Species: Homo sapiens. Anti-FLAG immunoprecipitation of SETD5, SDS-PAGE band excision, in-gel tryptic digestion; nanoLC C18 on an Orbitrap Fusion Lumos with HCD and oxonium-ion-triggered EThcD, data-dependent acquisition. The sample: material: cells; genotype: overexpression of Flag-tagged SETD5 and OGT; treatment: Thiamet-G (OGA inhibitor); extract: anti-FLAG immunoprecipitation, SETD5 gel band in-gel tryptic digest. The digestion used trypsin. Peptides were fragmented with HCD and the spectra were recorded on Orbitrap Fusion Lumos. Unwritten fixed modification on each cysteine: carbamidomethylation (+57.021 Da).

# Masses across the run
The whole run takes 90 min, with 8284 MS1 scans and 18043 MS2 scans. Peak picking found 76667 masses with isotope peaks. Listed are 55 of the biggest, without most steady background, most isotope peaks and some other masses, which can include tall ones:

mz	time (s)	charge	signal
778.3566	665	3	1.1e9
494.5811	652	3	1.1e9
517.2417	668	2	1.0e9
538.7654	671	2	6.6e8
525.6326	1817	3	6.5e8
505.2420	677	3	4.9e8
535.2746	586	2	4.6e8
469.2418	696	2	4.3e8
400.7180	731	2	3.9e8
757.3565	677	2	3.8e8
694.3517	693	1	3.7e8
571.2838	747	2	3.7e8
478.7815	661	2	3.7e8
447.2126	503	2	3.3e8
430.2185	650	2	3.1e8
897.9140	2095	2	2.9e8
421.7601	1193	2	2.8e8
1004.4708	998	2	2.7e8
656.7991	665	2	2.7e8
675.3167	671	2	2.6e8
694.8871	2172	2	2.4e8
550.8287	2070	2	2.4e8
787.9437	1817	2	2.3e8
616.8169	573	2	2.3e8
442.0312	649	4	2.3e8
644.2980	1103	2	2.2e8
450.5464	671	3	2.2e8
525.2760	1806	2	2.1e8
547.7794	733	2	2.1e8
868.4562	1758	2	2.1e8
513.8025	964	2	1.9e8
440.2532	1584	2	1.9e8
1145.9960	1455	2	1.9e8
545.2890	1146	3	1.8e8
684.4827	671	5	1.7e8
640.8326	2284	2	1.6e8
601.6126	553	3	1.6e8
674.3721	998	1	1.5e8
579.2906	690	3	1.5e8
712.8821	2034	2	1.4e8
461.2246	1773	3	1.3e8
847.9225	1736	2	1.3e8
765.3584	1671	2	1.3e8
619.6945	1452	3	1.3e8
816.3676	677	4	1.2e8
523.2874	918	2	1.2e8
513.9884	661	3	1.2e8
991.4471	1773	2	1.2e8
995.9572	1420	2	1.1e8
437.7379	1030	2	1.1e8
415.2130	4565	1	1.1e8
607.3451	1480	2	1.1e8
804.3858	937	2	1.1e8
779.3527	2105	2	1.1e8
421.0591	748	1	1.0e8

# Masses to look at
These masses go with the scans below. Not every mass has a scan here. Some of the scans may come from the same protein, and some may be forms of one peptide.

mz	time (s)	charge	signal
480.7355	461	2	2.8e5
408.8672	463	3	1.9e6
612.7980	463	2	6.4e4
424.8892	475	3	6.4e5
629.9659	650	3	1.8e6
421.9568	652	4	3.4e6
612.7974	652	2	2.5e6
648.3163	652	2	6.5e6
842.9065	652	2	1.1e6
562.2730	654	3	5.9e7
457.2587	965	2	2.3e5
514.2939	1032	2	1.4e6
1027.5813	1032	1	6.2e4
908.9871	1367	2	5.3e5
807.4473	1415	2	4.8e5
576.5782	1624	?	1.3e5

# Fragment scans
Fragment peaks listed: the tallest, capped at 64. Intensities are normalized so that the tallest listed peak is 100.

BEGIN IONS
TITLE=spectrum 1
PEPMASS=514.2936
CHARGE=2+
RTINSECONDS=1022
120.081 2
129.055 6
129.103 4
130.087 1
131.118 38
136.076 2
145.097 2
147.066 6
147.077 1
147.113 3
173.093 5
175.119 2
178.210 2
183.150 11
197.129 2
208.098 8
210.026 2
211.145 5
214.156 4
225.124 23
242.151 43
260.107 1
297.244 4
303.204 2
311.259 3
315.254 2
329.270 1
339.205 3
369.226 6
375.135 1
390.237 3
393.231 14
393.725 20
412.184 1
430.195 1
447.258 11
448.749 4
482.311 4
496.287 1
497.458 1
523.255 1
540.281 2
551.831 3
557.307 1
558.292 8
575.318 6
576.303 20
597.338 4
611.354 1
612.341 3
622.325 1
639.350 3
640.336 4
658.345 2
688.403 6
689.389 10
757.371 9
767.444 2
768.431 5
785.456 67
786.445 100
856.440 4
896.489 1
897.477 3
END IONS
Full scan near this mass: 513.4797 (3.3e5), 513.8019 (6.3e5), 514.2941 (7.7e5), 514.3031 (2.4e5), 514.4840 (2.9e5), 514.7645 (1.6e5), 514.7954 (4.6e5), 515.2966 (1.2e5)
Potential peptides:
1. LQPLQ[Deamidated]GSGVK (very likely, 90%)
Protein: Histone-lysine N-methyltransferase SETD5 (SETD5, Q9C0A6)
What each peak is:
129.103 → y1-18
130.087 → y1-17
147.113 → y1
183.150 → internal-PL-28
211.145 → internal-PL
214.156 → a2
225.124 → b2-17
242.151 → b2
303.204 → y3
339.205 → b3
390.237 → y4
393.725 → y8(2+)
447.258 → y5
448.749 → y9-18(2+)
558.292 → y6-18
576.303 → y6
689.389 → y7
768.431 → y8-18
786.445 → y8
896.489 → y9-18
897.477 → y9-17

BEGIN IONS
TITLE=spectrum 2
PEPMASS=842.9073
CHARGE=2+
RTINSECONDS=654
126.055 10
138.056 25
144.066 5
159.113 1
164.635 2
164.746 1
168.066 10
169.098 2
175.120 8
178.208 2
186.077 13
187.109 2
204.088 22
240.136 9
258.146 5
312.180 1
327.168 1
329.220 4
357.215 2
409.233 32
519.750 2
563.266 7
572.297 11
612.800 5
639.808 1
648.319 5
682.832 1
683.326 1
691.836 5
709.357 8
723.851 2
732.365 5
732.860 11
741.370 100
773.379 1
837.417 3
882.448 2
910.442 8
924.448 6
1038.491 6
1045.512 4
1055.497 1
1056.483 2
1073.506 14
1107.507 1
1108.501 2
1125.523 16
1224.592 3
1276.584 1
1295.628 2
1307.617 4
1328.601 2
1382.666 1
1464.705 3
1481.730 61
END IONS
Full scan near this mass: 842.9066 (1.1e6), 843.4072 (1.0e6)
Potential peptides:
1. VSAVSNSQHYPHR + O-linked sugar of composition HexNAc1 (+203.079 Da) (site open) (very likely, 90%)
Protein: Histone-lysine N-methyltransferase SETD5 (SETD5, Q9C0A6)
What each peak is:
138.056 → HexNAc fragment oxonium
144.066 → HexNAc fragment oxonium
159.113 → a2
168.066 → HexNAc-2H2O oxonium
169.098 → b2-18
175.120 → y1
186.077 → HexNAc-H2O oxonium
187.109 → b2
204.088 → HexNAc oxonium
240.136 → b3-18
258.146 → b3
312.180 → y2
329.220 → a4
357.215 → b4
409.233 → y3
519.750 → y8(2+)
563.266 → y9(2+)
572.297 → y4
612.800 → y10(2+)
639.808 → y11-17(2+)
648.319 → y11(2+)
682.832 → y12-18(2+)
683.326 → y12-17(2+)
691.836 → y12(2+)
709.357 → y5
741.370 → Y0(2+)
773.379 → b8
837.417 → y6
882.448 → a9
910.442 → b9
924.448 → y7
1038.491 → y8
1045.512 → a10
1055.497 → b10-18
1056.483 → b10-17
1073.506 → b10
1107.507 → y9-18
1108.501 → y9-17
1125.523 → y9
1224.592 → y10
1295.628 → y11
1307.617 → b12
1382.666 → y12
1481.730 → Y0

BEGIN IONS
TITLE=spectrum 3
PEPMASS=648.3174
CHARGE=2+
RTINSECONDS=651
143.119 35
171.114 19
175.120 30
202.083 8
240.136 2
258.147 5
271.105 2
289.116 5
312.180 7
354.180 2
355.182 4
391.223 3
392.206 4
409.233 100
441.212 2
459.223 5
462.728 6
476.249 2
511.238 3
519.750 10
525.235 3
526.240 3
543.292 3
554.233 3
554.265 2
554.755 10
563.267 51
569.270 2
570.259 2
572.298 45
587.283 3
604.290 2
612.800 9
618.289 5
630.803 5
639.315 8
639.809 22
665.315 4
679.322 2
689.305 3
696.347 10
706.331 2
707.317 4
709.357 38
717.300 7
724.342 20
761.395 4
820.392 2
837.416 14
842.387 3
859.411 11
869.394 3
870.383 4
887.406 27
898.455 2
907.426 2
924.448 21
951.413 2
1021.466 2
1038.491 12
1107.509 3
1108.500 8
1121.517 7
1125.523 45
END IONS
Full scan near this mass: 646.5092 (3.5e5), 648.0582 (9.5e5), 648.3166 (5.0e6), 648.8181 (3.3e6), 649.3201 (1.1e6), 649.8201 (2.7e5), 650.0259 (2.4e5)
Potential peptides:
1. AVSNSQHYPHR (near certain, 99%)
Protein: Histone-lysine N-methyltransferase SETD5 (SETD5, Q9C0A6)
What each peak is:
143.119 → a2
171.114 → b2
175.120 → y1
202.083 → internal-SN
240.136 → b3-18
258.147 → b3
271.105 → internal-SNS-18
289.116 → internal-SNS
312.180 → y2
354.180 → b4-18
355.182 → y5(2+)
391.223 → y3-18
392.206 → y3-17
409.233 → y3
441.212 → b5-18
459.223 → b5
462.728 → y7(2+)
511.238 → y8-17(2+)
519.750 → y8(2+)
526.240 → internal-QHYP
554.265 → y9-18(2+)
554.755 → y9-17(2+)
563.267 → y9(2+)
569.270 → b6-18
570.259 → b6-17
572.298 → y4
587.283 → b6
604.290 → y10-17(2+)
612.800 → y10(2+)
639.315 → precursor-18(2+)
639.809 → precursor-17(2+)
696.347 → a7
706.331 → b7-18
707.317 → b7-17
709.357 → y5
724.342 → b7
820.392 → y6-17
837.416 → y6
859.411 → a8
869.394 → b8-18
870.383 → b8-17
887.406 → b8
907.426 → y7-17
924.448 → y7
1021.466 → y8-17
1038.491 → y8
1107.509 → y9-18
1108.500 → y9-17
1121.517 → b10
1125.523 → y9

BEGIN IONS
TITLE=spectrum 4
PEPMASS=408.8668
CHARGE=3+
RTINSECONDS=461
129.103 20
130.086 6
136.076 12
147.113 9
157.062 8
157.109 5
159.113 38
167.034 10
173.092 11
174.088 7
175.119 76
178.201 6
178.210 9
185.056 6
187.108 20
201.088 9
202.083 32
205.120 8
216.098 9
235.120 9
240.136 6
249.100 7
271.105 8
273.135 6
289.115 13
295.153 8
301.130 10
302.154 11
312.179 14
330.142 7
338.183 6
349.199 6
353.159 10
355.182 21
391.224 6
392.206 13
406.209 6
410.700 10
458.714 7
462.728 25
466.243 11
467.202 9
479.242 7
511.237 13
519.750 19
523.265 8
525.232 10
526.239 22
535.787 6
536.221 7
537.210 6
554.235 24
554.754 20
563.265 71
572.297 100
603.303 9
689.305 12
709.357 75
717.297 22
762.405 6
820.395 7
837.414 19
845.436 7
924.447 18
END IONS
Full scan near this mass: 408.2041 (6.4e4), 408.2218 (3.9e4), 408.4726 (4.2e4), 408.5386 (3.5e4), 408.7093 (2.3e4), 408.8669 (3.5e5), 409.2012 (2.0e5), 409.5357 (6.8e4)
Compared with scan 3, the neutral mass is about 71.04 Da lighter. The peaks in common include scan 3's y4, y5, y5(2+), y6, y7, y7(2+), y8(2+) and y9(2+). Shifted by that mass: that scan's b3 to 187.108 (b2 here).
Potential peptides:
1. VSNSQHYPHR (near certain, 99%)
Protein: Histone-lysine N-methyltransferase SETD5 (SETD5, Q9C0A6)
What each peak is:
136.076 → imm(Y)
157.109 → y1-18
159.113 → a2
174.088 → internal-SN-28
175.119 → y1
187.108 → b2
202.083 → internal-SN
205.120 → y3(2+)
216.098 → internal-SQ
235.120 → internal-PH
271.105 → internal-SNS-18
273.135 → internal-HY-28
289.115 → internal-SNS
295.153 → y2-17
301.130 → internal-HY
312.179 → y2
330.142 → internal-NSQ
353.159 → internal-SQH
355.182 → y5(2+)
391.224 → y3-18
392.206 → y3-17
410.700 → y6-17(2+)
462.728 → y7(2+)
467.202 → internal-NSQH
511.237 → y8-17(2+)
519.750 → y8(2+)
554.754 → y9-17(2+)
563.265 → y9(2+)
572.297 → y4
709.357 → y5
820.395 → y6-17
837.414 → y6
924.447 → y7

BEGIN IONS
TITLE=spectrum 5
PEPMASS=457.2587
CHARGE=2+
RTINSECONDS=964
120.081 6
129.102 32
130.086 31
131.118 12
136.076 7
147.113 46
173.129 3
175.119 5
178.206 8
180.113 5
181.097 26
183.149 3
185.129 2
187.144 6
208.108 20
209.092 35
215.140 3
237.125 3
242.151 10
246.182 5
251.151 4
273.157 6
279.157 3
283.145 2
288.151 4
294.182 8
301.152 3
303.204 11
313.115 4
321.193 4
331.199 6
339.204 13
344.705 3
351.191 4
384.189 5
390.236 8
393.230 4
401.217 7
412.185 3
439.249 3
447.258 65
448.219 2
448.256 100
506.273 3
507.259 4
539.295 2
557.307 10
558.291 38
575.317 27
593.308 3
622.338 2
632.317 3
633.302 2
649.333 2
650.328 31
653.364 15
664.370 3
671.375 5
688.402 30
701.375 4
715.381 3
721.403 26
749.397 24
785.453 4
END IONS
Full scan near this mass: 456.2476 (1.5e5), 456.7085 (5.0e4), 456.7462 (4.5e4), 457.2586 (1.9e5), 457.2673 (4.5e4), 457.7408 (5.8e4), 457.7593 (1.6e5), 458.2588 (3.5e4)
Relative to scan 1, the neutral mass is about 114.07 Da lighter. The peaks in common include scan 1's y1, y3, y4 and y5. Moved by the same mass: scan 1's y7 to 575.317 (y6 here).
Potential peptides:
1. QPLQGSGVK (near certain, 99%)
Protein: Histone-lysine N-methyltransferase SETD5 (SETD5, Q9C0A6)
What each peak is:
129.102 → y1-18
130.086 → y1-17
147.113 → y1
208.108 → b2-18
209.092 → b2-17
242.151 → internal-LQ
246.182 → y2
279.157 → y6-18(2+)
301.152 → internal-GSGV
303.204 → y3
321.193 → b3-18
339.204 → b3
344.705 → y7(2+)
390.236 → y4
393.230 → y8(2+)
447.258 → y5
448.256 → precursor-18(2+)
506.273 → b5-18
507.259 → b5-17
557.307 → y6-18
558.291 → y6-17
575.317 → y6
593.308 → b6-18
650.328 → b7-18
671.375 → y7-17
688.402 → y7
749.397 → b8-18
785.453 → y8

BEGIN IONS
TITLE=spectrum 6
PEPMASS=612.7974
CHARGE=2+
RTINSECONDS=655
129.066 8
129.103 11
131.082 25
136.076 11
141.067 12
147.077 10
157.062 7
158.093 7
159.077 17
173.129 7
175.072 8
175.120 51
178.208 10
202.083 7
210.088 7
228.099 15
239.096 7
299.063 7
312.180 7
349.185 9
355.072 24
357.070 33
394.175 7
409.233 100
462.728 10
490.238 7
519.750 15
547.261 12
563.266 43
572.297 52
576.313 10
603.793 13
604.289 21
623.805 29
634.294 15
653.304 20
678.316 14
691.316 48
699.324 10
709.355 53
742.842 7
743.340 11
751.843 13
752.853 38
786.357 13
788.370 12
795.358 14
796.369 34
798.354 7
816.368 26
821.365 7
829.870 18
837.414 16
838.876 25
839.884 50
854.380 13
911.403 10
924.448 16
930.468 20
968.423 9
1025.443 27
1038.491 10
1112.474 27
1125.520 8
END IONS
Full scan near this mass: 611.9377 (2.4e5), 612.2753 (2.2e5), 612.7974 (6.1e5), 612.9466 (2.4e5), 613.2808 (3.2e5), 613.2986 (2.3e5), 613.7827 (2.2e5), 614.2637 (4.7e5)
The same neutral mass as scan 4, in a different charge state, but 3 min later. The peaks in common include that scan's y2, y4, y5, y6, y7, y7(2+), y8(2+) and y9(2+).
Potential peptides:
1. VSNSQHYPHR (near certain, 99%)
Protein: Histone-lysine N-methyltransferase SETD5 (SETD5, Q9C0A6)
What each peak is:
136.076 → imm(Y)
158.093 → y1-17
175.120 → y1
202.083 → internal-SN
312.180 → y2
409.233 → y3
462.728 → y7(2+)
519.750 → y8(2+)
563.266 → y9(2+)
572.297 → y4
603.793 → precursor-18(2+)
604.289 → precursor-17(2+)
653.304 → b6
709.355 → y5
788.370 → a7
798.354 → b7-18
816.368 → b7
837.414 → y6
924.448 → y7
1038.491 → y8
1125.520 → y9

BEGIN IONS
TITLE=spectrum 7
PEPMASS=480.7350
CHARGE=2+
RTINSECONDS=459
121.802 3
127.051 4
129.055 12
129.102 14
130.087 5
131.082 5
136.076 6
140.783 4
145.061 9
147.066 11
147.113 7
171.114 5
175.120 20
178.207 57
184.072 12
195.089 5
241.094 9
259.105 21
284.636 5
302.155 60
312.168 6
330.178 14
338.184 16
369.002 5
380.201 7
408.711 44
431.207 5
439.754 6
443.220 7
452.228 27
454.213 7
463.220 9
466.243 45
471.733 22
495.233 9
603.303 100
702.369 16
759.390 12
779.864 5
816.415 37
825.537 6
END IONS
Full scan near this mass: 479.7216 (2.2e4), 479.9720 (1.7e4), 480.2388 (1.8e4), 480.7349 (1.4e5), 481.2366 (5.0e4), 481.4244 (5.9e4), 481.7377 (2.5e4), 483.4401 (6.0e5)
Potential peptides:
1. GSGGVHQYR (near certain, 99%)
Protein: Histone-lysine N-methyltransferase SETD5 (SETD5, Q9C0A6)
What each peak is:
127.051 → b2-18
136.076 → imm(Y)
145.061 → b2
175.120 → y1
184.072 → b3-18
241.094 → b4-18
259.105 → b4
302.155 → y4(2+)
338.184 → y2
380.201 → y6(2+)
408.711 → y7(2+)
443.220 → y8-18(2+)
452.228 → y8(2+)
466.243 → y3
471.733 → precursor-18(2+)
495.233 → b6
603.303 → y4
702.369 → y5
759.390 → y6
816.415 → y7

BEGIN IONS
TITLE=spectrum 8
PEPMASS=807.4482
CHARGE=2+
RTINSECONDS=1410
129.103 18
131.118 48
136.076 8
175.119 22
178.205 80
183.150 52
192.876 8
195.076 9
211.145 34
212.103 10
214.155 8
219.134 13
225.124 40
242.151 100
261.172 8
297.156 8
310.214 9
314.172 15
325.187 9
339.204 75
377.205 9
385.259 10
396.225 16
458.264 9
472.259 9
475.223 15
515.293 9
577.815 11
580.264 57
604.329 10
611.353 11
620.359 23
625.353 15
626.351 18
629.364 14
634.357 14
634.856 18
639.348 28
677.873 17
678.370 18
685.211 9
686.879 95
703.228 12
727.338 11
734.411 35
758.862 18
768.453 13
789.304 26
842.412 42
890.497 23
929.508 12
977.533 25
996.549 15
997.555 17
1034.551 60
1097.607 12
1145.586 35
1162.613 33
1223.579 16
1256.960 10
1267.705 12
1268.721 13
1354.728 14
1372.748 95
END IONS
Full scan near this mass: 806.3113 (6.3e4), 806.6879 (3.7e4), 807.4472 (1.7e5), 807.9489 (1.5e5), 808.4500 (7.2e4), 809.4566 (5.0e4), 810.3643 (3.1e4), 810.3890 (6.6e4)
Against scan 1, the neutral mass is about 586.31 Da heavier. Recurring here: scan 1's b2 and b3. Shifted by that mass, divided by the ion's charge: that scan's y6 to 1162.613 (y12 here), y8 to 1372.748 (y14 here), y8(2+) to 686.879 (y14(2+) here).
Potential peptides:
1. LQPLQGSGVKTQTGLS (near certain, 99%)
Protein: Histone-lysine N-methyltransferase SETD5 (SETD5, Q9C0A6)
What each peak is:
183.150 → internal-PL-28
211.145 → internal-PL
214.155 → a2
219.134 → y2
225.124 → b2-17
242.151 → b2
339.204 → b3
377.205 → y4
396.225 → internal-PLQG
677.873 → y14-18(2+)
678.370 → y14-17(2+)
686.879 → y14(2+)
734.411 → y7
890.497 → y9
977.533 → y10
1034.551 → y11
1145.586 → y12-17
1162.613 → y12
1354.728 → y14-18
1372.748 → y14

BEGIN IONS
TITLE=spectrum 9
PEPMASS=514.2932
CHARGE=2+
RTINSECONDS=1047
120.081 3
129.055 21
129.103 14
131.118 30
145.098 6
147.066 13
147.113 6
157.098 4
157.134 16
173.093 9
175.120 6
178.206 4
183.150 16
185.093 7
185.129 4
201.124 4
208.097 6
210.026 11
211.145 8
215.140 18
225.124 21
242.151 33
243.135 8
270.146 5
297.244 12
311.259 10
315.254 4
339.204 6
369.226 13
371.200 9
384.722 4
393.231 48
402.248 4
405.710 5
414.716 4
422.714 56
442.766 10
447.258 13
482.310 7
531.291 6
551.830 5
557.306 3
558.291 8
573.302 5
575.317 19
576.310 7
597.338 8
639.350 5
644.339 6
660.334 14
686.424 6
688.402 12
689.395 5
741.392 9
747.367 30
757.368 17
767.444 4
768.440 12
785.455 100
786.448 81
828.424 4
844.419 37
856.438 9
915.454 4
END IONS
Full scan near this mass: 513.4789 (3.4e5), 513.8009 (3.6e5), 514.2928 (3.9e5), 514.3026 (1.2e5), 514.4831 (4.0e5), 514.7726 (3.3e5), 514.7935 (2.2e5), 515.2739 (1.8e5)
Compared with scan 5, the neutral mass is about 114.07 Da heavier. Recurring here: scan 5's y1, y5, y6, y7, y8 and y8(2+).
Potential peptides:
1. LQ[Deamidated]PLQGSGVK (very likely, 85%)
2. LQPLQGSGVK at M+1 (long shot, 10%)
Protein: Histone-lysine N-methyltransferase SETD5 (SETD5, Q9C0A6)
What each peak is (best match):
129.103 → y1-18
147.113 → y1
215.140 → a2
225.124 → b2-18
243.135 → b2
339.204 → internal-PLQ
384.722 → y8-17(2+)
393.231 → y8(2+)
447.258 → y5
557.306 → y6-18
558.291 → y6-17
575.317 → y6
688.402 → y7
767.444 → y8-18
785.455 → y8

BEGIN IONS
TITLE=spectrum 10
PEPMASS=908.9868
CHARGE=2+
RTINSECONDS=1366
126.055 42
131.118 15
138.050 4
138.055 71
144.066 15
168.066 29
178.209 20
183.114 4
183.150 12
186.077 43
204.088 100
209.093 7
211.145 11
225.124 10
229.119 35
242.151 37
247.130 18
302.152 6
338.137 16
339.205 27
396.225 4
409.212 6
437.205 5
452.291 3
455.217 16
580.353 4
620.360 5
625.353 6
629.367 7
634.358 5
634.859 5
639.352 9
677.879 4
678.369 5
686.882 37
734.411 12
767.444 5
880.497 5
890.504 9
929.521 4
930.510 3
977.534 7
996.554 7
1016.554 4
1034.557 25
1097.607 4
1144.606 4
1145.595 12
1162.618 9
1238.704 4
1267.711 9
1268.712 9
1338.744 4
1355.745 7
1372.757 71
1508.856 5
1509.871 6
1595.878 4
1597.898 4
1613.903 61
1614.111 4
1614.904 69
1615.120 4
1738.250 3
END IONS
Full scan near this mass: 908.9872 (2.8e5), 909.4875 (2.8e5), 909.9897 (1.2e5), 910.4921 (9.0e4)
Potential peptides:
1. LQPLQGSGVKTQTGLS and O-linked sugar of composition HexNAc1 (+203.079 Da), position not fixed by the fragments (very likely, 90%)
Protein: Histone-lysine N-methyltransferase SETD5 (SETD5, Q9C0A6)
What each peak is:
138.055 → HexNAc fragment oxonium
144.066 → HexNAc fragment oxonium
168.066 → HexNAc-2H2O oxonium
183.150 → internal-PL-28
186.077 → HexNAc-H2O oxonium
204.088 → HexNAc oxonium
211.145 → internal-PL
225.124 → b2-17
242.151 → b2
339.205 → b3
396.225 → internal-PLQG
452.291 → b4
580.353 → b5
677.879 → y14-18(2+)
678.369 → y14-17(2+)
686.882 → y14(2+)
734.411 → y7
880.497 → b9
890.504 → y9
977.534 → y10
1016.554 → y11-18
1034.557 → y11
1144.606 → y12-18
1145.595 → y12-17
1162.618 → y12
1338.744 → b13
1372.757 → y14
1508.856 → b15
1509.871 → b15+i
1613.903 → Y0
1614.904 → Y0+i

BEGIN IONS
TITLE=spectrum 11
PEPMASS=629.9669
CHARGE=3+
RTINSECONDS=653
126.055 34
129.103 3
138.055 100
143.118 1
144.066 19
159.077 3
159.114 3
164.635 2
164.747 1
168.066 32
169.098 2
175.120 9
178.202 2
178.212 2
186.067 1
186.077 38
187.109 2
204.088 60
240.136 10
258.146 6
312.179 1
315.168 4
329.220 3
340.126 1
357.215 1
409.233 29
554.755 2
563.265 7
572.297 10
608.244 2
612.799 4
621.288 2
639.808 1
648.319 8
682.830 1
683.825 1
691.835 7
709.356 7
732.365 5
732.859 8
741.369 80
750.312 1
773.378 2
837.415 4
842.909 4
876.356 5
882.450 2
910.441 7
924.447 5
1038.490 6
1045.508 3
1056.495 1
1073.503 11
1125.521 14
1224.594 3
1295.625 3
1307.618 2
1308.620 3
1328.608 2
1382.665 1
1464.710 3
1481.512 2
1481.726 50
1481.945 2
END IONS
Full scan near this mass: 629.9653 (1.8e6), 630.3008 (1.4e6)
Potential peptides:
1. VSAVSNSQHYPHR + O-linked sugar of composition HexNAc2 (+406.159 Da) (site open) (very likely, 90%)
Protein: Histone-lysine N-methyltransferase SETD5 (SETD5, Q9C0A6)
What each peak is:
138.055 → HexNAc fragment oxonium
144.066 → HexNAc fragment oxonium
159.077 → internal-SA
159.114 → a2
168.066 → HexNAc-2H2O oxonium
169.098 → b2-18
175.120 → y1
186.077 → HexNAc-H2O oxonium
187.109 → b2
204.088 → HexNAc oxonium
240.136 → b3-18
258.146 → b3
312.179 → y2
329.220 → a4
357.215 → b4
409.233 → y3
554.755 → y9-17(2+)
563.265 → y9(2+)
572.297 → y4
612.799 → y10(2+)
639.808 → y11-17(2+)
648.319 → y11(2+)
682.830 → y12-18(2+)
691.835 → y12(2+)
709.356 → y5
741.369 → Y0(2+)
773.378 → b8
837.415 → y6
842.909 → Y1(2+)
882.450 → a9
910.441 → b9
924.447 → y7
1038.490 → y8
1045.508 → a10
1073.503 → b10
1125.521 → y9
1224.594 → y10
1295.625 → y11
1307.618 → b12
1308.620 → b12+i
1382.665 → y12
1481.726 → Y0

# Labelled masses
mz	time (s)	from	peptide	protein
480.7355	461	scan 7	GSGGVHQYR	SETD5
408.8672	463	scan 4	VSNSQHYPHR	SETD5
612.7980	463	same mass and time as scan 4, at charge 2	VSNSQHYPHR	SETD5
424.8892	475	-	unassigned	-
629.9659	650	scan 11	VSAVSNSQHYPHR with O-linked sugar of composition HexNAc2 (+406.159 Da) (unlocalised)	SETD5
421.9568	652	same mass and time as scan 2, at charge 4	VSAVSNSQHYPHR with O-linked sugar of composition HexNAc1 (+203.079 Da) (unlocalised)	SETD5
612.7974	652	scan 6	VSNSQHYPHR	SETD5
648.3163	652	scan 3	AVSNSQHYPHR	SETD5
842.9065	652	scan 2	VSAVSNSQHYPHR, carrying O-linked sugar of composition HexNAc1 (+203.079 Da) at an undetermined site	SETD5
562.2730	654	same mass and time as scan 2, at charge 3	VSAVSNSQHYPHR, carrying O-linked sugar of composition HexNAc1 (+203.079 Da) at an undetermined site	SETD5
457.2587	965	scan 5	QPLQGSGVK	SETD5
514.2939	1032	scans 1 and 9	LQPLQ[Deamidated]GSGVK	SETD5
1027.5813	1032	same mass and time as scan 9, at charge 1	LQ[Deamidated]PLQGSGVK (modification uncertain)	SETD5
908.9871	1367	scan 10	LQPLQGSGVKTQTGLS + O-linked sugar of composition HexNAc1 (+203.079 Da) (site open)	SETD5
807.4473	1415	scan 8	LQPLQGSGVKTQTGLS	SETD5
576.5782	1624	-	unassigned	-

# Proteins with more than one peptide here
- Scans 1, 2, 3, 4, 5, 6, 7, 8, 9, 10 and 11: 7 peptides of Histone-lysine N-methyltransferase SETD5 (SETD5, Q9C0A6). These scans cover residues 1405-1442 of its 1442 residues.